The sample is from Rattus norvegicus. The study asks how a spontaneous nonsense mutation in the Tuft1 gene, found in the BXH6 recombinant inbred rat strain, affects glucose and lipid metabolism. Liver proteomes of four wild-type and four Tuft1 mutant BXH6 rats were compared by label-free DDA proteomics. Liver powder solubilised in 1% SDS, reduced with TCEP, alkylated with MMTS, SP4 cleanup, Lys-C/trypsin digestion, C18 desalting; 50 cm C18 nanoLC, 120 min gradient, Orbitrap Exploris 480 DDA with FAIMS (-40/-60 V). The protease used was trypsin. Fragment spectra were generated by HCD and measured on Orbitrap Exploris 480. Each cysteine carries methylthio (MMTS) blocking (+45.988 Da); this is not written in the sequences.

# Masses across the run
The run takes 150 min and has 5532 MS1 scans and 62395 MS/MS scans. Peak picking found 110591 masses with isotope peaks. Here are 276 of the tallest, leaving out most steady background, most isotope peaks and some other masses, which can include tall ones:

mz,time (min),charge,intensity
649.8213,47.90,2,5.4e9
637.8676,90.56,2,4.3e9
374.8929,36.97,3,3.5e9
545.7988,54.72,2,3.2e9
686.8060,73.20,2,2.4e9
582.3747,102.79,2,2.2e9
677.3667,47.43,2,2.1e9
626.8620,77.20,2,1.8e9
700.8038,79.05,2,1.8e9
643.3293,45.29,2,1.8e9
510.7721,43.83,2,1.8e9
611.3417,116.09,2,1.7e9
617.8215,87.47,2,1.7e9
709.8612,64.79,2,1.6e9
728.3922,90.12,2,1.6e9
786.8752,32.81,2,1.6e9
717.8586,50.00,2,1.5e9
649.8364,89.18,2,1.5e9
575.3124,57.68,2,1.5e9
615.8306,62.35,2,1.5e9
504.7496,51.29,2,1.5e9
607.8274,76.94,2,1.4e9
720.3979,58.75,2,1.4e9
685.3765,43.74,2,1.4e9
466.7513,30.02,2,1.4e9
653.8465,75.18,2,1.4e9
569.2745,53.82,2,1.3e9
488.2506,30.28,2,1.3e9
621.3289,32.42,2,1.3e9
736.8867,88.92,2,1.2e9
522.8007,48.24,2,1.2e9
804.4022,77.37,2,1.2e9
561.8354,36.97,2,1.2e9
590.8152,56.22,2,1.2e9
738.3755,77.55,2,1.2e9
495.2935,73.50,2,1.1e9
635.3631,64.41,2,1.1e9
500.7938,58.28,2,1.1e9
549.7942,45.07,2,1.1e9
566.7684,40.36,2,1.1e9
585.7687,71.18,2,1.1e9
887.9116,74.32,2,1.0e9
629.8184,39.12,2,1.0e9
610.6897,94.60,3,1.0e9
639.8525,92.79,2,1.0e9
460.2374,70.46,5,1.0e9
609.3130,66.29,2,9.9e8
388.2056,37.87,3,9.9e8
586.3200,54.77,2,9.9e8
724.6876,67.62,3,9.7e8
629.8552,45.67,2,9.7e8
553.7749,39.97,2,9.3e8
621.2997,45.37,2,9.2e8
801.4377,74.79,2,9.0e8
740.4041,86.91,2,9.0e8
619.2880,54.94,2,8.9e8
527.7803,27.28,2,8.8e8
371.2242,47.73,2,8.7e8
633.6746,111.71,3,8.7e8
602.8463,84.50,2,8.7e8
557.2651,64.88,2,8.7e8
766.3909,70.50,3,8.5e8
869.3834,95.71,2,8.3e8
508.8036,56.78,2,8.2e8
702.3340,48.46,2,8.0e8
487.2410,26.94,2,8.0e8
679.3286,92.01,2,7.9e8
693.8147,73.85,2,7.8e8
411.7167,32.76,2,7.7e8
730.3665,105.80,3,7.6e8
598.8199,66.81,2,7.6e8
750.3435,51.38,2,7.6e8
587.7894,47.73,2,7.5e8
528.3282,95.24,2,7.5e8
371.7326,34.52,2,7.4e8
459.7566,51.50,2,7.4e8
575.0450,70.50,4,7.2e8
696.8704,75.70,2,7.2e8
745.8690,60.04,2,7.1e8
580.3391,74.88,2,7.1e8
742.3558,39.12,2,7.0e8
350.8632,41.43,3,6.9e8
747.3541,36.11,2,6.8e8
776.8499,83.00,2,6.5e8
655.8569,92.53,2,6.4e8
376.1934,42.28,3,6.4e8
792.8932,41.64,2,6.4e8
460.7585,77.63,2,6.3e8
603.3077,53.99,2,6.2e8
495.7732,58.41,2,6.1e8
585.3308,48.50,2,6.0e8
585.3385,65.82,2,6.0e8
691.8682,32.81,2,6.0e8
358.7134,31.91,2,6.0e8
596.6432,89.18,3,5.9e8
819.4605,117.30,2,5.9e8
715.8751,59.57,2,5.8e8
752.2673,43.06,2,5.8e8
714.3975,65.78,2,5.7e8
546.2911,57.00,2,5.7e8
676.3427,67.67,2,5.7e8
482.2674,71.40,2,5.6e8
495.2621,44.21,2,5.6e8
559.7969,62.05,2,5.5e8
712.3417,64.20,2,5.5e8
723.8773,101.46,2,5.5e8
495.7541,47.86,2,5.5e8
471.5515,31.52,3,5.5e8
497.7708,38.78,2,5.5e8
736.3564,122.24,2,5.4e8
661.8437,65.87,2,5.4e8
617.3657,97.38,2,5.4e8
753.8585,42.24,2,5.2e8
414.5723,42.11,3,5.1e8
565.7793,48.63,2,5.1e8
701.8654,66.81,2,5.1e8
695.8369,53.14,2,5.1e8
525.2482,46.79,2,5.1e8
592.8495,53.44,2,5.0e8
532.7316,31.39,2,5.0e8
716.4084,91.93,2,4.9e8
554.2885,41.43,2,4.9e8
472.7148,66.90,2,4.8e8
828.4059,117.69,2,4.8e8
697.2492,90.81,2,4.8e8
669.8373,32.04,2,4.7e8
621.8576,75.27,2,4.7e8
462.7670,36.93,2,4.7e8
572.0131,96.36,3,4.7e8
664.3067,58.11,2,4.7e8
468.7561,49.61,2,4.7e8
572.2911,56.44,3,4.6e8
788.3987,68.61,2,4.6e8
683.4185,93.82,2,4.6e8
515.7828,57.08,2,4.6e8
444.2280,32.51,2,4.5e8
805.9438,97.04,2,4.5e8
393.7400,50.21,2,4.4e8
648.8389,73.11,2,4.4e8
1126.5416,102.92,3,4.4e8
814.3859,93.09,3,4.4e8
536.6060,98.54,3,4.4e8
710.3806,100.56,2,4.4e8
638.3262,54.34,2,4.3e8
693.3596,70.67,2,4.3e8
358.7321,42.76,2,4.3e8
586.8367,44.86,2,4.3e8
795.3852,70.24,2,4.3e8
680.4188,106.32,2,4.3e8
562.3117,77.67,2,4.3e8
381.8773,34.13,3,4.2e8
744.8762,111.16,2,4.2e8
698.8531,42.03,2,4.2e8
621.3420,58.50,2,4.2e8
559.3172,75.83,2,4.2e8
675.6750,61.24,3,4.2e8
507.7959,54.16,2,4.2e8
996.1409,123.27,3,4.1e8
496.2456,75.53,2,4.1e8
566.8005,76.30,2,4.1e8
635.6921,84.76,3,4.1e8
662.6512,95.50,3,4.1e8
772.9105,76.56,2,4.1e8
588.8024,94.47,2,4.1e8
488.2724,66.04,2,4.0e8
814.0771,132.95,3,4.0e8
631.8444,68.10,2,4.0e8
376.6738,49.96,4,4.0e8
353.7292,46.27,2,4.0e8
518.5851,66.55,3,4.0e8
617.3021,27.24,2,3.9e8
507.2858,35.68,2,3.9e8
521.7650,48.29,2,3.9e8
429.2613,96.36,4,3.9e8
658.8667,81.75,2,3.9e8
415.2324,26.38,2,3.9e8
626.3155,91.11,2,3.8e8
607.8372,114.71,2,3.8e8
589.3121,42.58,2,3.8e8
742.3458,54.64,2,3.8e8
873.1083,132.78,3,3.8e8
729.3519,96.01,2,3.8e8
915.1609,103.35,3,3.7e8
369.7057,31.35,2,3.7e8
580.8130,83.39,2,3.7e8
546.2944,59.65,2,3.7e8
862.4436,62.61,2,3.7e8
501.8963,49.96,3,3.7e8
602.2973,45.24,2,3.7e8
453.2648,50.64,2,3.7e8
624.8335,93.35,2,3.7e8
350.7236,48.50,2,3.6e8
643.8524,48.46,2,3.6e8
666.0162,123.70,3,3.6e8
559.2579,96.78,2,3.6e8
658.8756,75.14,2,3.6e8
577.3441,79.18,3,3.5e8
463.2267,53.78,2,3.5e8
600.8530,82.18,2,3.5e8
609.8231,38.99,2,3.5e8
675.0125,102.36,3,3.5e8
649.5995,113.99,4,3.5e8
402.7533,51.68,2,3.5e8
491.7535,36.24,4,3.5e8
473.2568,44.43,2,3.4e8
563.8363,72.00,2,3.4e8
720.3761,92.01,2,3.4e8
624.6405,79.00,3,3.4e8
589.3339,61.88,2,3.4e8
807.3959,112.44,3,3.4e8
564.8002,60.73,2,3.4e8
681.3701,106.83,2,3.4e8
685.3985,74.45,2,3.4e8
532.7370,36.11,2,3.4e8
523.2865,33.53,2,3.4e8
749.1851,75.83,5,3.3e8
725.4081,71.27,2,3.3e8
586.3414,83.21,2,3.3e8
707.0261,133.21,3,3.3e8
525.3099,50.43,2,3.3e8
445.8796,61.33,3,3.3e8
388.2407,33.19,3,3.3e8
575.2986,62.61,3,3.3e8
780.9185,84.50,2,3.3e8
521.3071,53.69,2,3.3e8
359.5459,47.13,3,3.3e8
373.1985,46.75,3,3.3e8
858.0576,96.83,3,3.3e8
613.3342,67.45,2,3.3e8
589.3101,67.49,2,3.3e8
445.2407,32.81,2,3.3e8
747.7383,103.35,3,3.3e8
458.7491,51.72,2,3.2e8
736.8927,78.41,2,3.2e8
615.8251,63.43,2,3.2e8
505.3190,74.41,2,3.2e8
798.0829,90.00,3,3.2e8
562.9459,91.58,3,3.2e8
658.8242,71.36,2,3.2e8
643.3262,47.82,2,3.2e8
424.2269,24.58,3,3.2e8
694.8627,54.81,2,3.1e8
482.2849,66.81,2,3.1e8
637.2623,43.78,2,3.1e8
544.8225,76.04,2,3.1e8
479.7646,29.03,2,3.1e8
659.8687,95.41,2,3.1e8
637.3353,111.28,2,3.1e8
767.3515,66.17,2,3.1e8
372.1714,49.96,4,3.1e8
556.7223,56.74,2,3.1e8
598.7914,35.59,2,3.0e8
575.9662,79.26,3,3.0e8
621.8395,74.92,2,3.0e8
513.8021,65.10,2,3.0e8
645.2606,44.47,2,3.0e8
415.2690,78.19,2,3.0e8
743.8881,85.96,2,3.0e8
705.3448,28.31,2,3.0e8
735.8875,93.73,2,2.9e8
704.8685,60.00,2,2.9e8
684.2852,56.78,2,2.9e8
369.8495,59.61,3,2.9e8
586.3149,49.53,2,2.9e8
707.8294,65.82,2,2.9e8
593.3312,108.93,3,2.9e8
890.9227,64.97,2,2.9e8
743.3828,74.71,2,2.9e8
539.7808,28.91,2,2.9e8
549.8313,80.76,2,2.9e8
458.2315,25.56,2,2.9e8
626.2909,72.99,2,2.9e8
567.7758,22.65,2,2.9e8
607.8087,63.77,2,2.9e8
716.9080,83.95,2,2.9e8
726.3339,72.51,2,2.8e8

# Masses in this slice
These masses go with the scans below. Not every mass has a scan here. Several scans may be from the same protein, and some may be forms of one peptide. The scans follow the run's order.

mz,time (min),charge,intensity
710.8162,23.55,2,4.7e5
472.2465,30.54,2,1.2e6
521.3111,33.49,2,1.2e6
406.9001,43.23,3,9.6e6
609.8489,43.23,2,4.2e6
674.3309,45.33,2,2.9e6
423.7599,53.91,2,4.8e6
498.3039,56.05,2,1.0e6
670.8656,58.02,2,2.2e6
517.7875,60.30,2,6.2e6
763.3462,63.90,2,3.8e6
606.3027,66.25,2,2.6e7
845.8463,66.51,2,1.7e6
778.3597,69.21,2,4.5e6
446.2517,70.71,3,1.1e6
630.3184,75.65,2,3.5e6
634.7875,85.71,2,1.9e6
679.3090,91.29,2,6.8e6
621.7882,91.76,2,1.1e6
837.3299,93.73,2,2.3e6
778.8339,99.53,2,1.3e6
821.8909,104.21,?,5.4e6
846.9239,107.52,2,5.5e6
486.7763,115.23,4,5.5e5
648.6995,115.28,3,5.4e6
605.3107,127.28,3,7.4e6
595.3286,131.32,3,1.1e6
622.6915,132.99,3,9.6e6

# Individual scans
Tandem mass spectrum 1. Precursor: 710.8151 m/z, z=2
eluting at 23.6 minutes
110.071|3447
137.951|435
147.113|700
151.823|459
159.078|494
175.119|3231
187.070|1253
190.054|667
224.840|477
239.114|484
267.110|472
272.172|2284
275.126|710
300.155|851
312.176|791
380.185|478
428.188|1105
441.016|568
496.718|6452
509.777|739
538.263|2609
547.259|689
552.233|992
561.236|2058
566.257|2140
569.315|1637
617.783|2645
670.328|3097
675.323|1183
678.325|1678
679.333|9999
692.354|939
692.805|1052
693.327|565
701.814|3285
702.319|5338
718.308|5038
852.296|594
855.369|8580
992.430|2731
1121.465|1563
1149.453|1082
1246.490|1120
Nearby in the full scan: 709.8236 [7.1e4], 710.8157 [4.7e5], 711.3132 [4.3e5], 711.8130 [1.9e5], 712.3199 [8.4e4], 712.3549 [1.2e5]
Candidate peptides:
* GEIEHHCSGLHR (0.99)
Identified fragments: 175.12 -> y1, 312.18 -> y2, 569.32 -> y5, 718.31 -> y6, 855.37 -> y7, 428.19 -> y7^2+, 992.43 -> y8, 496.72 -> y8^2+, 1121.47 -> y9, 561.24 -> y9^2+, 617.78 -> y10^2+, 187.07 -> b2, 300.16 -> b3, 566.26 -> b5, 852.30 -> b7, 1246.49 -> b11, 552.23 -> y9-H2O^2+, 159.08 -> a2, 538.26 -> a5, 701.81 -> precursor-H2O^2+, 239.11 -> int. EH-CO, 267.11 -> int. EH, 275.13 -> int. HH, 110.07 -> imm H, 702.32 -> precursor-H2O^2+ isotope

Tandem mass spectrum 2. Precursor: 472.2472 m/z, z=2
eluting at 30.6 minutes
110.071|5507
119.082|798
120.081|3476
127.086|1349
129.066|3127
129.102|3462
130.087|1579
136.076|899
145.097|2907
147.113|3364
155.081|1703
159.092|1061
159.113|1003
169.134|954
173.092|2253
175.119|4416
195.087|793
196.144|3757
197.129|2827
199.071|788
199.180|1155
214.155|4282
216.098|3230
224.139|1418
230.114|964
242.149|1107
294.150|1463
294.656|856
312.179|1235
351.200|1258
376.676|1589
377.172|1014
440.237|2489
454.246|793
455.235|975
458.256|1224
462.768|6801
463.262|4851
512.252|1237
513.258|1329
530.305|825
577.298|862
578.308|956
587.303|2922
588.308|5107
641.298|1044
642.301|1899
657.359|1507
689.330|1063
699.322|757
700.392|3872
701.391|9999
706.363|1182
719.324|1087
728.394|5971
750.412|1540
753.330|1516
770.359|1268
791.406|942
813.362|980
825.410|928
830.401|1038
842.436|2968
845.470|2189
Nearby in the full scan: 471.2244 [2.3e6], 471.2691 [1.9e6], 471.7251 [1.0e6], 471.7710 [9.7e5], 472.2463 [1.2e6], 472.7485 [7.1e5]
Candidate peptides:
* GASAASSPAPK (0.45)
Identified fragments: 147.11 -> y1, 657.36 -> y7, 728.39 -> y8, 129.07 -> b2, 216.10 -> b3, 129.10 -> y1-H2O, 130.09 -> y1-NH3

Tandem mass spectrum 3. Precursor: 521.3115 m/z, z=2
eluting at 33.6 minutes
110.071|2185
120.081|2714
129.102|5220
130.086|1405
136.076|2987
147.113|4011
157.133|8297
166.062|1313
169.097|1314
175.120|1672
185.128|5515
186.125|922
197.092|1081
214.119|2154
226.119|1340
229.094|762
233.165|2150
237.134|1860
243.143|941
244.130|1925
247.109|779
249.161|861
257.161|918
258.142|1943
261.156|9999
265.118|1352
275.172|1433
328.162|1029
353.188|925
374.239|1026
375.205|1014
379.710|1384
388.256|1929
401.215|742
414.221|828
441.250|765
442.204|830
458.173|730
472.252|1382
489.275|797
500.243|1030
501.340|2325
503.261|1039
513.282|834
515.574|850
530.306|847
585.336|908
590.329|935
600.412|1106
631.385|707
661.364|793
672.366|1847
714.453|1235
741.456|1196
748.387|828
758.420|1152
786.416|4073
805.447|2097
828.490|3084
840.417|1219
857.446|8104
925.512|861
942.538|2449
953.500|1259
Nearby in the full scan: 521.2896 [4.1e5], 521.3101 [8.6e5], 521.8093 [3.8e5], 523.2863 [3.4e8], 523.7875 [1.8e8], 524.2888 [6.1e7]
Candidate peptides:
* VNNNVLIQK (0.90)
Identified fragments: 147.11 -> y1, 275.17 -> y2, 388.26 -> y3, 501.34 -> y4, 600.41 -> y5, 714.45 -> y6, 828.49 -> y7, 942.54 -> y8, 214.12 -> b2, 328.16 -> b3, 442.20 -> b4, 129.10 -> y1-H2O, 130.09 -> y1-NH3, 257.16 -> y2-H2O, 258.14 -> y2-NH3, 925.51 -> y8-NH3, 197.09 -> b2-NH3, 186.13 -> a2

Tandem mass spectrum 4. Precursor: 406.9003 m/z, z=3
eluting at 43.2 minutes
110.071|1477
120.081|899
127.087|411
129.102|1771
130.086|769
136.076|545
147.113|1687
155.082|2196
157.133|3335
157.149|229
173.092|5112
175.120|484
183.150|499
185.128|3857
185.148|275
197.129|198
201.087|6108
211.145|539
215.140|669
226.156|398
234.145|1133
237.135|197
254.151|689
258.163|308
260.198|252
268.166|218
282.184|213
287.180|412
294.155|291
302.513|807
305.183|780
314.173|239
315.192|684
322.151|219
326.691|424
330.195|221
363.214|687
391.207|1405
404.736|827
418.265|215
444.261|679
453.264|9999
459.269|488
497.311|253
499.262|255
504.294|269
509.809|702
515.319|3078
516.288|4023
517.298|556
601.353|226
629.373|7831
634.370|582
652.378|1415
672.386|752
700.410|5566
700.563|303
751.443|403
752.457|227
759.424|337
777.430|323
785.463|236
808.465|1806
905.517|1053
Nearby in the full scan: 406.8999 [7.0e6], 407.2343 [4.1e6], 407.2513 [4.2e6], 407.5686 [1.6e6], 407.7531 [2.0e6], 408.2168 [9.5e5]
Candidate peptides:
* AELPGVHPLASK (0.99)
Identified fragments: 147.11 -> y1, 234.15 -> y2, 305.18 -> y3, 418.27 -> y4, 515.32 -> y5, 258.16 -> y5^2+, 652.38 -> y6, 326.69 -> y6^2+, 751.44 -> y7, 808.47 -> y8, 404.74 -> y8^2+, 905.52 -> y9, 453.26 -> y9^2+, 302.51 -> y9^3+, 509.81 -> y10^2+, 201.09 -> b2, 314.17 -> b3, 129.10 -> y1-H2O, 130.09 -> y1-NH3, 497.31 -> y5-H2O, 634.37 -> y6-H2O, 444.26 -> y9-H2O^2+, 173.09 -> a2, 127.09 -> int. PG-CO, 155.08 -> int. PG, 157.13 -> int. LA-CO, 183.15 -> int. LP-CO, 185.13 -> int. LA, 211.15 -> int. LP, 237.14 -> int. VH, 254.15 -> int. PGV, 268.17 -> int. LPG, 294.16 -> int. GVH, 391.21 -> int. PGVH, 110.07 -> imm H

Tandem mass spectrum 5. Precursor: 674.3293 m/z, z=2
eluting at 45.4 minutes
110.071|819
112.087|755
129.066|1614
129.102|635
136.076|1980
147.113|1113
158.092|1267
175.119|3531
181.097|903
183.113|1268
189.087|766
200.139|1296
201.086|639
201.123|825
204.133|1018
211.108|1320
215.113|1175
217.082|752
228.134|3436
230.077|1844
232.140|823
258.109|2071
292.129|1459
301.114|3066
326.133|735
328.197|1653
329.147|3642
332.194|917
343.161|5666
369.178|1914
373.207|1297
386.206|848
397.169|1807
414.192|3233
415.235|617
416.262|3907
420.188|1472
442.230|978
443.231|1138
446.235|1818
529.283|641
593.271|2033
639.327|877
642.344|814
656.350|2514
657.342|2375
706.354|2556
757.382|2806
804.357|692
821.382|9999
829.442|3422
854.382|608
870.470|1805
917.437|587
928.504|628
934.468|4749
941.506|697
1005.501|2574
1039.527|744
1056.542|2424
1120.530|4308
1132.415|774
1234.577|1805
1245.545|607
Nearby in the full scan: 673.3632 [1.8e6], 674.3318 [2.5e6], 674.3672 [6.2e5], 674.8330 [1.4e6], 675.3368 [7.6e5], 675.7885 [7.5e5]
Candidate peptides:
* INDAIDLM[Oxidation]NQGK (0.90)
Identified fragments: 147.11 -> y1, 204.13 -> y2, 332.19 -> y3, 446.24 -> y4, 593.27 -> y5, 706.35 -> y6, 821.38 -> y7, 934.47 -> y8, 1005.50 -> y9, 1120.53 -> y10, 1234.58 -> y11, 228.13 -> b2, 343.16 -> b3, 129.10 -> y1-H2O, 757.38 -> y7-CH4SO, 804.36 -> y7-NH3, 870.47 -> y8-CH4SO, 917.44 -> y8-NH3, 941.51 -> y9-CH4SO, 211.11 -> b2-NH3, 326.13 -> b3-NH3, 397.17 -> b4-NH3, 200.14 -> a2, 230.08 -> int. ND, 301.11 -> int. NDA

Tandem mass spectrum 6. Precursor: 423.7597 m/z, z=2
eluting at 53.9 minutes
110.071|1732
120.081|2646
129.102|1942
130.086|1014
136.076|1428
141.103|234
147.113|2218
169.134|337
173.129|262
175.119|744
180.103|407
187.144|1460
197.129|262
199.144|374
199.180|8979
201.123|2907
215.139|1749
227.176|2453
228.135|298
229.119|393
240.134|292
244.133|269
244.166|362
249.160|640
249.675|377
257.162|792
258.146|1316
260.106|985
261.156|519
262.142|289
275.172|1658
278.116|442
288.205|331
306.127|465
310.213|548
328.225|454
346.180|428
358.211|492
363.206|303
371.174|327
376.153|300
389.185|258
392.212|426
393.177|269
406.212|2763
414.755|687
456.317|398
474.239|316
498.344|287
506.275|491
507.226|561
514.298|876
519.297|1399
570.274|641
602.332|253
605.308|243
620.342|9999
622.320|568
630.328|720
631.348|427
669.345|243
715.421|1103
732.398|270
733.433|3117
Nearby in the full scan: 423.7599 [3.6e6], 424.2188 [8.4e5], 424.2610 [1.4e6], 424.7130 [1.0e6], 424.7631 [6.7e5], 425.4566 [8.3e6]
Candidate peptides:
* LLTLMQK (0.99)
Identified fragments: 147.11 -> y1, 275.17 -> y2, 406.21 -> y3, 519.30 -> y4, 620.34 -> y5, 733.43 -> y6, 227.18 -> b2, 328.23 -> b3, 129.10 -> y1-H2O, 130.09 -> y1-NH3, 257.16 -> y2-H2O, 258.15 -> y2-NH3, 389.19 -> y3-NH3, 602.33 -> y5-H2O, 715.42 -> y6-H2O, 358.21 -> y6-H2O^2+, 310.21 -> b3-H2O, 199.18 -> a2, 414.76 -> precursor-H2O^2+, 187.14 -> int. LT-CO, 197.13 -> int. LT-H2O, 215.14 -> int. LT, 260.11 -> int. MQ, 346.18 -> int. TLM, 474.24 -> int. TLMQ

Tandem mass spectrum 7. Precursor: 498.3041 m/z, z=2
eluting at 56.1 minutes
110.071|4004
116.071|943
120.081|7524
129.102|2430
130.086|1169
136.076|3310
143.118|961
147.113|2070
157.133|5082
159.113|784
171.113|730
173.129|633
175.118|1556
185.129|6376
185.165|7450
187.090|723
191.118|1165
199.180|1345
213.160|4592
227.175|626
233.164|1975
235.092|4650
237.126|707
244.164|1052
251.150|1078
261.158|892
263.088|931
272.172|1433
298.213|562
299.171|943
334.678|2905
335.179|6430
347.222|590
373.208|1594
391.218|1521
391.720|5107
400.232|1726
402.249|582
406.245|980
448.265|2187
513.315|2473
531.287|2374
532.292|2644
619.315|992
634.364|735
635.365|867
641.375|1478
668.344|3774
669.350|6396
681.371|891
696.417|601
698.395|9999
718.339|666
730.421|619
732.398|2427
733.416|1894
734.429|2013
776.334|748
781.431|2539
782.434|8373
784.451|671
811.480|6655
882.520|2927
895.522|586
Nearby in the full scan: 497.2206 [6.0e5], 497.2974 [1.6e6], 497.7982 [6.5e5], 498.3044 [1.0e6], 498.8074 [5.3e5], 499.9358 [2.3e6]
Candidate peptides:
* LALGQLQRP (0.99)
Identified fragments: 116.07 -> y1, 272.17 -> y2, 400.23 -> y3, 513.32 -> y4, 641.38 -> y5, 698.40 -> y6, 811.48 -> y7, 406.25 -> y7^2+, 882.52 -> y8, 185.13 -> b2, 298.21 -> b3, 681.37 -> y6-NH3, 157.13 -> a2, 299.17 -> int. LGQ

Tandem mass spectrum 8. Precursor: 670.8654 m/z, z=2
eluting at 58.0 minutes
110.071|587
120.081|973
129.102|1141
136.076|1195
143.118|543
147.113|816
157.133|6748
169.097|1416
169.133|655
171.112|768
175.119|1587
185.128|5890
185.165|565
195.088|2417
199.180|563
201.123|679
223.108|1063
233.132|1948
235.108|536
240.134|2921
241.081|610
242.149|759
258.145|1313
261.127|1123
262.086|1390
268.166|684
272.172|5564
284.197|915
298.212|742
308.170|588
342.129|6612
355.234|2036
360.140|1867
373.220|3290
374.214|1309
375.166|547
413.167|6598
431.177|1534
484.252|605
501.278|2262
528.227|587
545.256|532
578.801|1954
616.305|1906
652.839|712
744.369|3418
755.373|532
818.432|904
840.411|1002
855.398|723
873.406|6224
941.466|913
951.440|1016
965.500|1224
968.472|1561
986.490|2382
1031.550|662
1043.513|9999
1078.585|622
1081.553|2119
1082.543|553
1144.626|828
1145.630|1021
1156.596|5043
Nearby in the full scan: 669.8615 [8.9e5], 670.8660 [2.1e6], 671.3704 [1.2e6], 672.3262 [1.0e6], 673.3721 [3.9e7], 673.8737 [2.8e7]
Candidate peptides:
* AILGLEQDQPTR (0.99)
Identified fragments: 175.12 -> y1, 373.22 -> y3, 501.28 -> y4, 616.31 -> y5, 744.37 -> y6, 873.41 -> y7, 986.49 -> y8, 1043.51 -> y9, 1156.60 -> y10, 578.80 -> y10^2+, 185.13 -> b2, 298.21 -> b3, 355.23 -> b4, 484.25 -> y4-NH3, 855.40 -> y7-H2O, 968.47 -> y8-H2O, 157.13 -> a2, 143.12 -> int. LG-CO, 171.11 -> int. LG, 284.20 -> int. ILG

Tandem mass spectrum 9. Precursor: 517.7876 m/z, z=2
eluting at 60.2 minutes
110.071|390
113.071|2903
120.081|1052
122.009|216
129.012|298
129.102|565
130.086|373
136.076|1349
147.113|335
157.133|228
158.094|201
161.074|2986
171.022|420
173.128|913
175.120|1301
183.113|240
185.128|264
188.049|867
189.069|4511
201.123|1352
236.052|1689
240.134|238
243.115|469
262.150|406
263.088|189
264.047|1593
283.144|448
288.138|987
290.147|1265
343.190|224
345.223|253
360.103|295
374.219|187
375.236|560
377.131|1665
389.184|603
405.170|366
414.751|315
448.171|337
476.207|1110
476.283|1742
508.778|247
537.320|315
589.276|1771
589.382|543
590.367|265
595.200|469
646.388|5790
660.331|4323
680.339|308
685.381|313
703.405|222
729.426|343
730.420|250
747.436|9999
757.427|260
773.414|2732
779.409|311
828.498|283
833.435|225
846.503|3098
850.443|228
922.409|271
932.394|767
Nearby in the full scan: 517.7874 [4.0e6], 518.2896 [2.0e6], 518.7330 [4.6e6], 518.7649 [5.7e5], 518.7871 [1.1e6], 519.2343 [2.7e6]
Candidate peptides:
* GMVTGLTLSR (0.99)
Identified fragments: 175.12 -> y1, 262.15 -> y2, 375.24 -> y3, 476.28 -> y4, 646.39 -> y6, 747.44 -> y7, 374.22 -> y7^2+, 846.50 -> y8, 189.07 -> b2, 288.14 -> b3, 389.18 -> b4, 660.33 -> b7, 773.41 -> b8, 158.09 -> y1-NH3, 729.43 -> y7-H2O, 828.50 -> y8-H2O, 414.75 -> y8-H2O^2+, 161.07 -> a2, 508.78 -> precursor-H2O^2+, 173.13 -> int. VT-CO, 183.11 -> int. VT-H2O, 201.12 -> int. VT
Probably co-isolated: NCLALADDR (2+, m/z 518.73): 264.05 -> b2, 290.15 -> y2, 377.13 -> b3, 405.17 -> y3, 448.17 -> b4, 476.21 -> y4, 922.41 -> y8

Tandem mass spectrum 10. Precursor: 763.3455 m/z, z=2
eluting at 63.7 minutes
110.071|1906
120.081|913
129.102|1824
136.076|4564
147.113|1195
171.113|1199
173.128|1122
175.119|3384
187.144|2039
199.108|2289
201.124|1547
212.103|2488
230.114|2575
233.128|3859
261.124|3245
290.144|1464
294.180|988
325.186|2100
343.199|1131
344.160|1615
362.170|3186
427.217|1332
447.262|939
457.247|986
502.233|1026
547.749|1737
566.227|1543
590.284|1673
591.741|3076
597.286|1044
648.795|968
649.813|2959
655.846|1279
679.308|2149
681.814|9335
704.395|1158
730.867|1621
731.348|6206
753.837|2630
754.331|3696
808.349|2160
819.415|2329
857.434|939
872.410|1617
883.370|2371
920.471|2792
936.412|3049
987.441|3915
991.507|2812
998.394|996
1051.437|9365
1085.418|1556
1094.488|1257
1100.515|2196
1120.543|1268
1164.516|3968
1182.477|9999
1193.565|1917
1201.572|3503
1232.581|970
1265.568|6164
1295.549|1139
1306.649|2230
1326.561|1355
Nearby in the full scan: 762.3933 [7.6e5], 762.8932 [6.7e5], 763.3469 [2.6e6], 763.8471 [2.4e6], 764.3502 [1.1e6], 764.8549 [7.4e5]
Candidate peptides:
* YPTIDQELM[Oxidation]EDR (0.99)
Identified fragments: 175.12 -> y1, 290.14 -> y2, 566.23 -> y4, 679.31 -> y5, 808.35 -> y6, 936.41 -> y7, 1051.44 -> y8, 1164.52 -> y9, 1265.57 -> y10, 681.81 -> y11^2+, 261.12 -> b2, 362.17 -> b3, 590.28 -> b5, 872.41 -> y7-CH4SO, 987.44 -> y8-CH4SO, 1100.52 -> y9-CH4SO, 1201.57 -> y10-CH4SO, 649.81 -> y11-CH4SO^2+, 344.16 -> b3-H2O, 457.25 -> b4-H2O, 233.13 -> a2, 731.35 -> precursor-CH4SO^2+, 754.33 -> precursor-H2O^2+, 171.11 -> int. PT-CO, 199.11 -> int. PT, 427.22 -> int. PTID, 136.08 -> imm Y
Probably co-isolated: LSGCEATDSETLVR (2+, m/z 763.85): 201.12 -> b2, 704.40 -> y6, 819.42 -> y7, 920.47 -> y8, 991.51 -> y9, 1120.54 -> y10, 1326.56 -> y12

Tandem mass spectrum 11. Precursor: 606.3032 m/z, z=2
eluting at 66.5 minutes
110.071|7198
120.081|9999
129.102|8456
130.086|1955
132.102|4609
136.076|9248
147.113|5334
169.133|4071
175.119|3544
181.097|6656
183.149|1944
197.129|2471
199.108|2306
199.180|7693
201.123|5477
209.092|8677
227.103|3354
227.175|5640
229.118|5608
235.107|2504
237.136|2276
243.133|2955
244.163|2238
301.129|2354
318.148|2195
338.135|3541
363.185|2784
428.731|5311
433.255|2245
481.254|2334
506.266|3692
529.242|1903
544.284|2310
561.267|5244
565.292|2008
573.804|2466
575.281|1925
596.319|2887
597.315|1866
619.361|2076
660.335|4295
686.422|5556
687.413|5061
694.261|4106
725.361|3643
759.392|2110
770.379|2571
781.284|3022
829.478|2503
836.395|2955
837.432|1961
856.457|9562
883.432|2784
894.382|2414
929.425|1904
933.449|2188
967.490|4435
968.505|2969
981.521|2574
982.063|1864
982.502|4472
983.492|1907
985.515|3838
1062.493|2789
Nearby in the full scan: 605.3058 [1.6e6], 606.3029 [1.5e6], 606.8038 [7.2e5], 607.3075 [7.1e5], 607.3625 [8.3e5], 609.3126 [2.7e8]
Candidate peptides:
* EPEPVVHYEI (0.95)
Identified fragments: 132.10 -> y1, 561.27 -> y4, 660.34 -> y5, 856.46 -> y7, 428.73 -> y7^2+, 227.10 -> b2, 243.13 -> y2-H2O, 967.49 -> y8-H2O, 209.09 -> b2-H2O, 338.14 -> b3-H2O, 770.38 -> b7-H2O, 933.45 -> b8-H2O, 1062.49 -> b9-H2O, 199.11 -> a2, 433.26 -> int. PVVH, 529.24 -> int. VHYE, 596.32 -> int. PVVHY, 725.36 -> int. PVVHYE, 110.07 -> imm H, 136.08 -> imm Y

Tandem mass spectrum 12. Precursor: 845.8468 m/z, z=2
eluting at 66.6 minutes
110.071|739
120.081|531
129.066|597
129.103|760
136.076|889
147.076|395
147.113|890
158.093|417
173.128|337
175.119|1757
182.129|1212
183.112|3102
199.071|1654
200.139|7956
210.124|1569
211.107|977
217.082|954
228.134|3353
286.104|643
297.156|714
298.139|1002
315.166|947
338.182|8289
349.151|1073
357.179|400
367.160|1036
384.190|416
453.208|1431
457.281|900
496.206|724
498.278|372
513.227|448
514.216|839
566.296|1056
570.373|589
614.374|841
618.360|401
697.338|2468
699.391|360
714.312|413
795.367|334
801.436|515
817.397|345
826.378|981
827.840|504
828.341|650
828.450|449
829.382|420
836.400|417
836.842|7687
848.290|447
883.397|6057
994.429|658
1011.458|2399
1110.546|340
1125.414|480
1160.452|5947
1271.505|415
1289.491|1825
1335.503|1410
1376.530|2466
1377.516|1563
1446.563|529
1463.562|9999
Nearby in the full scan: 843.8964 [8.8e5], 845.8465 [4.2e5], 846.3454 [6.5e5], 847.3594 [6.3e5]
Candidate peptides:
* QVSSECQGEMLDYR (0.99)
Identified fragments: 175.12 -> y1, 338.18 -> y2, 453.21 -> y3, 566.30 -> y4, 697.34 -> y5, 826.38 -> y6, 883.40 -> y7, 1011.46 -> y8, 1160.45 -> y9, 1289.49 -> y10, 1376.53 -> y11, 1463.56 -> y12, 228.13 -> b2, 315.17 -> b3, 1125.41 -> b10, 158.09 -> y1-NH3, 994.43 -> y8-NH3, 210.12 -> b2-H2O, 211.11 -> b2-NH3, 297.16 -> b3-H2O, 298.14 -> b3-NH3, 384.19 -> b4-H2O, 513.23 -> b5-H2O, 514.22 -> b5-NH3, 848.29 -> b8-NH3, 1335.50 -> b12-H2O, 200.14 -> a2, 836.84 -> precursor-H2O^2+, 199.07 -> int. SE-H2O, 217.08 -> int. SE, 136.08 -> imm Y

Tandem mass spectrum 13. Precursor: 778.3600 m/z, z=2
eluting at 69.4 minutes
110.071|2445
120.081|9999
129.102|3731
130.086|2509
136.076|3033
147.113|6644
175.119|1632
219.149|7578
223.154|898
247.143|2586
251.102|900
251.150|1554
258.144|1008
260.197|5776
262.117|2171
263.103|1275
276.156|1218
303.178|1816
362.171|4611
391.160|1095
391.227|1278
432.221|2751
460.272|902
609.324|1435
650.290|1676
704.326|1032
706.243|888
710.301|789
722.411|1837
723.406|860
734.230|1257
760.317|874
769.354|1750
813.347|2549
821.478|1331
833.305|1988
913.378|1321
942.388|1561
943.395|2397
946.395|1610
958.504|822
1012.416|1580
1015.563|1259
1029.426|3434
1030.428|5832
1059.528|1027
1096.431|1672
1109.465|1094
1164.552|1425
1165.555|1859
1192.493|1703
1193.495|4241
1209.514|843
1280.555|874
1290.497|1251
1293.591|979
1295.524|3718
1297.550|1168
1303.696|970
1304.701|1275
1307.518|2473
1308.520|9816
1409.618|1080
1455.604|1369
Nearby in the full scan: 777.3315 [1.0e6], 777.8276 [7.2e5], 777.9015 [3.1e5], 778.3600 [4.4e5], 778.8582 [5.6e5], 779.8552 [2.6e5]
Candidate peptides:
* FNECGHVLYADIK picked at isotope +1 (0.90)
Identified fragments: 147.11 -> y1, 260.20 -> y2, 609.32 -> y5, 722.41 -> y6, 821.48 -> y7, 1015.56 -> y9, 1164.55 -> y10, 1293.59 -> y11, 704.33 -> y12^2+, 262.12 -> b2, 391.16 -> b3, 734.23 -> b6, 833.31 -> b7, 946.40 -> b8, 1109.47 -> b9, 1295.52 -> b11, 129.10 -> y1-H2O, 130.09 -> y1-NH3, 706.24 -> a6, 769.35 -> precursor-NH3^2+, 110.07 -> imm H, 120.08 -> imm F, 136.08 -> imm Y, 1165.56 -> y10 isotope

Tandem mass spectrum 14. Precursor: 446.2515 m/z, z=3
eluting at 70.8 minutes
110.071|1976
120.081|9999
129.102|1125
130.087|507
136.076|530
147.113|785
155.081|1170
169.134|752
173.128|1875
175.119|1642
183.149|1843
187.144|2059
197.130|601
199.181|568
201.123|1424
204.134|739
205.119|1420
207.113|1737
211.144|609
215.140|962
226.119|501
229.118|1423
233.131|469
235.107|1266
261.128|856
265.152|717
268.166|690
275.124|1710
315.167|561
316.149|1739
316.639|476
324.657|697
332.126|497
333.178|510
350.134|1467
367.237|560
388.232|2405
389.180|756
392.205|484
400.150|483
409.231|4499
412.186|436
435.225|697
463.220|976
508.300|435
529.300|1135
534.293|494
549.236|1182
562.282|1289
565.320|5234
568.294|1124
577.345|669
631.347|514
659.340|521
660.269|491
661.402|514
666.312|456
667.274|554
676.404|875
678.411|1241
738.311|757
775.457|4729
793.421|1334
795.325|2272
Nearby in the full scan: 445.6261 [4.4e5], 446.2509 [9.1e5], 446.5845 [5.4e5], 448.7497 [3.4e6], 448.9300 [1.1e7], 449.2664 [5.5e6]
Candidate peptides:
* FSDLVPIGVPHR (0.99)
Identified fragments: 175.12 -> y1, 409.23 -> y3, 205.12 -> y3^2+, 508.30 -> y4, 565.32 -> y5, 678.41 -> y6, 775.46 -> y7, 388.23 -> y7^2+, 235.11 -> b2, 350.13 -> b3, 463.22 -> b4, 562.28 -> b5, 659.34 -> b6, 392.21 -> y3-NH3, 332.13 -> b3-H2O, 207.11 -> a2, 435.23 -> a4, 534.29 -> a5, 631.35 -> a6, 169.13 -> int. VP-CO, 183.15 -> int. PI-CO, 197.13 -> int. VP, 201.12 -> int. DL-CO, 211.14 -> int. PI, 229.12 -> int. DL, 268.17 -> int. PIG, 316.15 -> int. SDL, 367.24 -> int. VPIG, 110.07 -> imm H, 120.08 -> imm F

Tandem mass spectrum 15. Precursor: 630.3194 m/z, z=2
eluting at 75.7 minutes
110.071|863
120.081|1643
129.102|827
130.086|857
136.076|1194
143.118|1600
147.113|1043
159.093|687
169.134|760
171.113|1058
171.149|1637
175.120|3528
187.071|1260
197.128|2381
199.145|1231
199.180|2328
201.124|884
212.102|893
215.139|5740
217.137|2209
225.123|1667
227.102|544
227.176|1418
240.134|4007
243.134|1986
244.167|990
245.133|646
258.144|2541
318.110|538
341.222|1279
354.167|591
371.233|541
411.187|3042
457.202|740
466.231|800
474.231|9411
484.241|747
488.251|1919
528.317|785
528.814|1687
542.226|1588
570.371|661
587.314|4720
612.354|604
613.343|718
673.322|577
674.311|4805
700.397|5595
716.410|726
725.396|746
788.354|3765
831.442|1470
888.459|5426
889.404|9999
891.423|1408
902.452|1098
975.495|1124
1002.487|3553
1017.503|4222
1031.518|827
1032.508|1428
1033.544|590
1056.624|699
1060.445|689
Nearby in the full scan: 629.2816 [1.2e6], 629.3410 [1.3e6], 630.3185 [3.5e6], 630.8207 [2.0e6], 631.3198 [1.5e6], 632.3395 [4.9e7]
Candidate peptides:
* ELEGMLLPSDR (0.99)
Identified fragments: 175.12 -> y1, 474.23 -> y4, 587.31 -> y5, 700.40 -> y6, 831.44 -> y7, 888.46 -> y8, 1017.50 -> y9, 243.13 -> b2, 673.32 -> b6, 457.20 -> y4-NH3, 225.12 -> b2-H2O, 354.17 -> b3-H2O, 411.19 -> b4-H2O, 542.23 -> b5-H2O, 215.14 -> a2, 187.07 -> int. EG, 199.18 -> int. LL-CO, 217.14 -> int. ML-CO, 227.18 -> int. LL, 245.13 -> int. ML, 318.11 -> int. EGM

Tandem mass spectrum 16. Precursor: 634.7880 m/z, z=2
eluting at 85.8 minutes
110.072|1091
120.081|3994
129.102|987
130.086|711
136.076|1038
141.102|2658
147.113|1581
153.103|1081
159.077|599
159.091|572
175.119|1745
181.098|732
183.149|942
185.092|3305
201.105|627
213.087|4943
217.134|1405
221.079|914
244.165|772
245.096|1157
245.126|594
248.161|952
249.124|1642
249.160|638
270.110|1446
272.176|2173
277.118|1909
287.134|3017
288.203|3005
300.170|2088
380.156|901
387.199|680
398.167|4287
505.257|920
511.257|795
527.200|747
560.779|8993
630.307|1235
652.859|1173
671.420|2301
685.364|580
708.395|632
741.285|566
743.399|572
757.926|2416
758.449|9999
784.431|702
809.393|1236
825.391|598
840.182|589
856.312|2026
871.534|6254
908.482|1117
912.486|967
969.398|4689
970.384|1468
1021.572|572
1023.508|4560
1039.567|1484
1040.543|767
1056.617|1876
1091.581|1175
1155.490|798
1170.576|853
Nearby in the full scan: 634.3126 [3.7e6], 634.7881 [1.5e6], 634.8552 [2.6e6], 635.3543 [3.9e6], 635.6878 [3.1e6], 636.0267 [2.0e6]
Candidate peptides:
* IWLDDVSCSGK (0.90)
Identified fragments: 147.11 -> y1, 527.20 -> y5, 741.29 -> y7, 856.31 -> y8, 969.40 -> y9, 1155.49 -> y10, 300.17 -> b2, 129.10 -> y1-H2O, 130.09 -> y1-NH3, 272.18 -> a2, 159.09 -> imm W
Probably co-isolated: EFLPIVGHVQVAQVPDR (3+, m/z 635.35): 175.12 -> y1, 277.12 -> b2, 387.20 -> y3, 685.36 -> y6, 784.43 -> y7, 912.49 -> y8

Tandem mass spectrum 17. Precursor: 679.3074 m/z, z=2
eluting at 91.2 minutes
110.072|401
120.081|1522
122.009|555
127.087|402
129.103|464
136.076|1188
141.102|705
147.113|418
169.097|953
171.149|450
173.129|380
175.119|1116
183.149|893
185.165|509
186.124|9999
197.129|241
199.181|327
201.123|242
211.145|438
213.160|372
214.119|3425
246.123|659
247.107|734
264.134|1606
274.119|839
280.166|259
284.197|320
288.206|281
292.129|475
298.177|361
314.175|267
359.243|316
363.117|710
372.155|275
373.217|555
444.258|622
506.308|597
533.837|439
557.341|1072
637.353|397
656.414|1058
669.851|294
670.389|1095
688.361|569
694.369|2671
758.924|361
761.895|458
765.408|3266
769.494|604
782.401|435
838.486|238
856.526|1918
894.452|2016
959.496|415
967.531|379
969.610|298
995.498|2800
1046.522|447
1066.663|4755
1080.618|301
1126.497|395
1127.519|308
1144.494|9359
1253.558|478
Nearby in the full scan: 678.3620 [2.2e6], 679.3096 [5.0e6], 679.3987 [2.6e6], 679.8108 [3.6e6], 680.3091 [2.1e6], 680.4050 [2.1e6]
Candidate peptides:
* NVCTEAGMFAIR (0.99)
Identified fragments: 175.12 -> y1, 288.21 -> y2, 359.24 -> y3, 506.31 -> y4, 637.35 -> y5, 694.37 -> y6, 765.41 -> y7, 894.45 -> y8, 995.50 -> y9, 1144.49 -> y10, 214.12 -> b2, 363.12 -> b3, 1126.50 -> y10-H2O, 186.12 -> a2, 120.08 -> imm F
Probably co-isolated: QYPISLVLAPTR (2+, m/z 679.40): 292.13 -> b2, 373.22 -> y3, 444.26 -> y4, 557.34 -> y5, 656.41 -> y6, 769.49 -> y7, 856.53 -> y8, 969.61 -> y9, 1066.66 -> y10

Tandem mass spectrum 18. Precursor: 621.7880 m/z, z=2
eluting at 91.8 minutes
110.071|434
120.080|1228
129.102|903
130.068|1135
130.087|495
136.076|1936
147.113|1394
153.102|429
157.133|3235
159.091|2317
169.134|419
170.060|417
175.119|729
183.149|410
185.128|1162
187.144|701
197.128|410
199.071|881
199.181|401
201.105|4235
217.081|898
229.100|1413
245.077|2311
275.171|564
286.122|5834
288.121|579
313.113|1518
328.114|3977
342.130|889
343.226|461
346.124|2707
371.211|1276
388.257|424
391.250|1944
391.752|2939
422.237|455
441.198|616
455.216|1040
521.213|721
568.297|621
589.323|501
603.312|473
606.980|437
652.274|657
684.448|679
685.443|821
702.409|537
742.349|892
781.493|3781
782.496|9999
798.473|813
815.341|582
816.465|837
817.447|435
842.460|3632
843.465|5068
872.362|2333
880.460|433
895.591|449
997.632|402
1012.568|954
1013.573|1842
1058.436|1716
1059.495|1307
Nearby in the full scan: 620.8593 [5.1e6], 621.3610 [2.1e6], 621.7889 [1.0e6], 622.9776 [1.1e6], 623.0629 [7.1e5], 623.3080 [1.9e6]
Candidate peptides:
* AIWGYCDQLK (0.99)
Identified fragments: 147.11 -> y1, 388.26 -> y3, 652.27 -> y5, 815.34 -> y6, 872.36 -> y7, 1058.44 -> y8, 185.13 -> b2, 371.21 -> b3, 129.10 -> y1-H2O, 130.09 -> y1-NH3, 521.21 -> y8-NH3^2+, 157.13 -> a2, 136.08 -> imm Y, 159.09 -> imm W

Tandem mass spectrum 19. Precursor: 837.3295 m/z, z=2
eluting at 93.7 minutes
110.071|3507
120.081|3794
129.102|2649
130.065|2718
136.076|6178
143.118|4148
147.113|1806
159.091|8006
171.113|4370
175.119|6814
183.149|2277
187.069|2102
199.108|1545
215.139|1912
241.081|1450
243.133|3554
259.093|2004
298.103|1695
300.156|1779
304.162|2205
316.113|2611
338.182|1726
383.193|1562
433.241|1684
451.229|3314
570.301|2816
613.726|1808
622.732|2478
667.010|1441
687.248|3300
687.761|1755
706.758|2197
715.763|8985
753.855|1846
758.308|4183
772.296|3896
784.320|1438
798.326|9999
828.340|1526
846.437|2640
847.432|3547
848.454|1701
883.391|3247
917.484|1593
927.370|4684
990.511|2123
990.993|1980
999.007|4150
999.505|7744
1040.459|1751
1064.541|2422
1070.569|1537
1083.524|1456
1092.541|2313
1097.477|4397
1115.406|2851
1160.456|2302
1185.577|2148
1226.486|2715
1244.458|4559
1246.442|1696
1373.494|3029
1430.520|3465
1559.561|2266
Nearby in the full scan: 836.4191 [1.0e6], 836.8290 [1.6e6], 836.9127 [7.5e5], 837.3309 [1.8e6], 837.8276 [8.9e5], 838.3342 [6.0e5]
Compared with scan 12, the neutral mass is about 17.03 Da lighter. Shared peaks include scan 12's y1, y2, y7 and y9.
Candidate peptides:
* [Gln->pyro-Glu]-QVSSECQGEMLDYR (0.90)
Identified fragments: 175.12 -> y1, 338.18 -> y2, 883.39 -> y7, 1160.46 -> y9, 828.34 -> precursor-H2O^2+, 136.08 -> imm Y

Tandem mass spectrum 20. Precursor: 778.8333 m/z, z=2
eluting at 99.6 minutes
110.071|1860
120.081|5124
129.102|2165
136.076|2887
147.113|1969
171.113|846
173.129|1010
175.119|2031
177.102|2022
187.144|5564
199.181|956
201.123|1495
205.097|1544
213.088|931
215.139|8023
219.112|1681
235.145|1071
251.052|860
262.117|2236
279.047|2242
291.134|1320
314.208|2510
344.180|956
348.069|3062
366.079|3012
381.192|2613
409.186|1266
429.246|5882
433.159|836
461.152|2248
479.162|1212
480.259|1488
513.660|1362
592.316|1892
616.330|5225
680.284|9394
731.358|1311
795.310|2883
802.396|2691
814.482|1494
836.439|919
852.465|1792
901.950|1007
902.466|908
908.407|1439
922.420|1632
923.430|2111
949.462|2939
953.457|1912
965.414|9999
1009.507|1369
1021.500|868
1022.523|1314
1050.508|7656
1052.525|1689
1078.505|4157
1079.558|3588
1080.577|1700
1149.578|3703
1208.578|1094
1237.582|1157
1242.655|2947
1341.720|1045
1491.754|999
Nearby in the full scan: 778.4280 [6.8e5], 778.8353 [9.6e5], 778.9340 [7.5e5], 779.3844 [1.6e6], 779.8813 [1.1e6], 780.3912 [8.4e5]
Candidate peptides:
* CESLLGLDPATCSR (0.99)
Identified fragments: 175.12 -> y1, 680.28 -> y6, 795.31 -> y7, 908.41 -> y8, 965.41 -> y9, 1078.51 -> y10, 279.05 -> b2, 366.08 -> b3, 479.16 -> b4, 348.07 -> b3-H2O, 461.15 -> b4-H2O, 251.05 -> a2, 314.21 -> int. SLL

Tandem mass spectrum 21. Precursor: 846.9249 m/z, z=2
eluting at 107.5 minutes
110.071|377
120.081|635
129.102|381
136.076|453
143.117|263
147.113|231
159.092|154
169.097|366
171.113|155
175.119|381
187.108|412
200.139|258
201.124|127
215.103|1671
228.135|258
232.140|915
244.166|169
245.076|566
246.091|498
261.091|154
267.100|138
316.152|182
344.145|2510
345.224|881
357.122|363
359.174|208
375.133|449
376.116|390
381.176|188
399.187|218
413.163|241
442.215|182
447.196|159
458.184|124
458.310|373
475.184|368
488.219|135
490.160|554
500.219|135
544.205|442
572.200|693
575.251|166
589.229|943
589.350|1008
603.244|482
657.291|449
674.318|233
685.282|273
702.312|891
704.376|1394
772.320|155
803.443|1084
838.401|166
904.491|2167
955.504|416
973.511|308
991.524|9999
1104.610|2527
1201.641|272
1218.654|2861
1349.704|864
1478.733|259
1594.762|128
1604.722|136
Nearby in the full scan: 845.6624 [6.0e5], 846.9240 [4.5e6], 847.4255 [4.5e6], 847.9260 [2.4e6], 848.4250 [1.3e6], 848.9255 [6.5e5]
Candidate peptides:
* VDEMNISTVDMILGR (0.99)
Identified fragments: 175.12 -> y1, 232.14 -> y2, 345.22 -> y3, 458.31 -> y4, 589.35 -> y5, 704.38 -> y6, 803.44 -> y7, 904.49 -> y8, 991.52 -> y9, 1104.61 -> y10, 1218.65 -> y11, 1478.73 -> y13, 215.10 -> b2, 344.15 -> b3, 475.18 -> b4, 589.23 -> b5, 702.31 -> b6, 973.51 -> y9-H2O, 572.20 -> b5-NH3, 685.28 -> b6-NH3, 772.32 -> b7-NH3, 187.11 -> a2, 316.15 -> a3, 674.32 -> a6, 838.40 -> precursor-NH3^2+, 143.12 -> int. LG-CO, 171.11 -> int. LG, 200.14 -> int. NI-CO, 201.12 -> int. IS, 228.14 -> int. NI, 245.08 -> int. DE, 246.09 -> int. MN, 261.09 -> int. EM, 357.12 -> int. EMN-H2O, 359.17 -> int. MNI, 375.13 -> int. EMN, 376.12 -> int. DEM, 488.22 -> int. EMNI, 490.16 -> int. DEMN

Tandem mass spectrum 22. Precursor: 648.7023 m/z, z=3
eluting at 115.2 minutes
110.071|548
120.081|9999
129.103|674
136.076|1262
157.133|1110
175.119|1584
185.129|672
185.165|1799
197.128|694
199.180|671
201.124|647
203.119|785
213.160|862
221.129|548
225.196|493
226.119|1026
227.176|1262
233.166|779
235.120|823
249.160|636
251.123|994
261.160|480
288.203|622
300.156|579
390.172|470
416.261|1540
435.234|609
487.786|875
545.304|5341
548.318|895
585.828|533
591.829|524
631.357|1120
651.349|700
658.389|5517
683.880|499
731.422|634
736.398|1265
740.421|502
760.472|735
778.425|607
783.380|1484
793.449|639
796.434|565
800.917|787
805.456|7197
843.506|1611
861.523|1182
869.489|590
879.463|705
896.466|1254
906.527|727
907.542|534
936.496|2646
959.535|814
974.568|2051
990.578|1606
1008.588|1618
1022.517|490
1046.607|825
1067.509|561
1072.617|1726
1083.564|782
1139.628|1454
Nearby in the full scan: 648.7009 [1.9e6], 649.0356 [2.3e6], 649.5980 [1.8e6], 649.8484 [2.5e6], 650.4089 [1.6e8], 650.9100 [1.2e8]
Candidate peptides:
* LVPHTVLTFMFLEQLR (0.99)
Identified fragments: 175.12 -> y1, 288.20 -> y2, 416.26 -> y3, 545.30 -> y4, 658.39 -> y5, 805.46 -> y6, 936.50 -> y7, 1083.56 -> y8, 213.16 -> b2, 548.32 -> b5, 760.47 -> b7, 861.52 -> b8, 1008.59 -> b9, 1139.63 -> b10, 843.51 -> b8-H2O, 990.58 -> b9-H2O, 185.17 -> a2, 197.13 -> int. VP, 201.12 -> int. TV, 233.17 -> int. FL-CO, 235.12 -> int. PH, 261.16 -> int. FL, 435.23 -> int. VPHT, 110.07 -> imm H, 120.08 -> imm F

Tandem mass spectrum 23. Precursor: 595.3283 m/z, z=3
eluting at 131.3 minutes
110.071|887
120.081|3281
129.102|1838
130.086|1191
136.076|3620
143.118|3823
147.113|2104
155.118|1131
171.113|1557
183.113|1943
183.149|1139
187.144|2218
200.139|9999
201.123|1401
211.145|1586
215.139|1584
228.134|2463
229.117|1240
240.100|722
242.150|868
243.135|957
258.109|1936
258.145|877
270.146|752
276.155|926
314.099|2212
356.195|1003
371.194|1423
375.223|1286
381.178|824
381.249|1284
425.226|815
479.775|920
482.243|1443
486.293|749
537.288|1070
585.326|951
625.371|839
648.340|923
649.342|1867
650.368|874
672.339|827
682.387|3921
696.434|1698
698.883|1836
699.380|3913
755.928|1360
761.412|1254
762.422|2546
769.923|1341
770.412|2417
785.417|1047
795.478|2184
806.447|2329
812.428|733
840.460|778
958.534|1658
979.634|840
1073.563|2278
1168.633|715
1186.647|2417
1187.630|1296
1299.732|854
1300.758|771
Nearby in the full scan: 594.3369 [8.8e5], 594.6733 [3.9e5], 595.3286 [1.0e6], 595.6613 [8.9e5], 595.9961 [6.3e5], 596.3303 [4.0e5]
Candidate peptides:
* NLQEILDYIGHIVEK (0.99)
Identified fragments: 147.11 -> y1, 276.16 -> y2, 375.22 -> y3, 625.37 -> y5, 682.39 -> y6, 795.48 -> y7, 958.53 -> y8, 479.78 -> y8^2+, 1073.56 -> y9, 537.29 -> y9^2+, 1186.65 -> y10, 1299.73 -> y11, 650.37 -> y11^2+, 228.13 -> b2, 356.20 -> b3, 129.10 -> y1-H2O, 130.09 -> y1-NH3, 258.15 -> y2-H2O, 1168.63 -> y10-H2O, 769.92 -> y13-H2O^2+, 770.41 -> y13-NH3^2+, 200.14 -> a2, 143.12 -> int. IG-CO, 171.11 -> int. IG, 201.12 -> int. LD-CO, 215.14 -> int. EI-CO, 229.12 -> int. LD, 240.10 -> int. QE-H2O, 242.15 -> int. LQ, 243.14 -> int. EI, 258.11 -> int. QE, 371.19 -> int. LQE, 110.07 -> imm H, 136.08 -> imm Y

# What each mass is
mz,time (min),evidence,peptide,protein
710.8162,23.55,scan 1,GEIEHHCSGLHR,Glg1
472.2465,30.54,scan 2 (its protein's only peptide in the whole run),GASAASSPAPK (only a guess),"H1f10, if the peptide is right (rests on one peptide)"
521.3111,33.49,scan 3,VNNNVLIQK,Gdpd1
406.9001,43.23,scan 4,AELPGVHPLASK,Umps
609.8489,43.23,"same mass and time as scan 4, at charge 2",AELPGVHPLASK,Umps
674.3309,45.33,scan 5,INDAIDLM[Oxidation]NQGK,Adh4
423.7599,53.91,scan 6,LLTLMQK,Umps
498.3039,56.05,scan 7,LALGQLQRP,Bltp3b
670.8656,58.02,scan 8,AILGLEQDQPTR,Zpr1
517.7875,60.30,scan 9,GMVTGLTLSR,Fggy
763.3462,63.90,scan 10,YPTIDQELM[Oxidation]EDR,Adh4
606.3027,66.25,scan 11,EPEPVVHYEI,Ndufb8
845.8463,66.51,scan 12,QVSSECQGEMLDYR,Glg1
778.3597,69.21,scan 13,FNECGHVLYADIK picked at isotope +1,Hnrnpm
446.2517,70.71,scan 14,FSDLVPIGVPHR,Cyp2b1
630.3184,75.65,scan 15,ELEGMLLPSDR,Os9
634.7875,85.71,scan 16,IWLDDVSCSGK,Cd5l
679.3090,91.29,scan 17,NVCTEAGMFAIR,Psmc6
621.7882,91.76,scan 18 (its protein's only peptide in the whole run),AIWGYCDQLK,Ipo9 (rests on one peptide)
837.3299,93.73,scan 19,[Gln->pyro-Glu]-QVSSECQGEMLDYR,Glg1
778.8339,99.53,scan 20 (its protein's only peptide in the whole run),CESLLGLDPATCSR,Fam91a1 (rests on one peptide)
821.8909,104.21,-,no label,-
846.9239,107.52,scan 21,VDEMNISTVDMILGR,Adh4
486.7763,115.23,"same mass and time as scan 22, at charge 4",LVPHTVLTFMFLEQLR,Slc25a10
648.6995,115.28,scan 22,LVPHTVLTFMFLEQLR,Slc25a10
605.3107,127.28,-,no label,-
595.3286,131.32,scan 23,NLQEILDYIGHIVEK,Cyp2b1 (or a close relative)
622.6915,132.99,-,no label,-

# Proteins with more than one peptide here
- Scans 1, 12 and 19: 2 peptides of Golgi apparatus protein 1 (Glg1, Q62638). These scans cover residues 406-419 and 438-449 of its 1171 residues.
- Scans 4 and 6: 2 peptides of Uridine 5'-monophosphate synthase (Umps, A6IRJ8). These scans cover residues 231-249 of its 481 residues.
- Scans 5, 10 and 21: 3 peptides of All-trans-retinol dehydrogenase [NAD(+)] ADH4 (Adh4, Q64563). These scans cover residues 120-131, 301-315 and 358-369 of its 377 residues.
- Scans 14 and 23: 2 peptides of Cytochrome P450 2B1 (Cyp2b1, P00176). These scans cover residues 237-251 and 359-370 of its 491 residues. 1 of the peptides could also come from a close relative.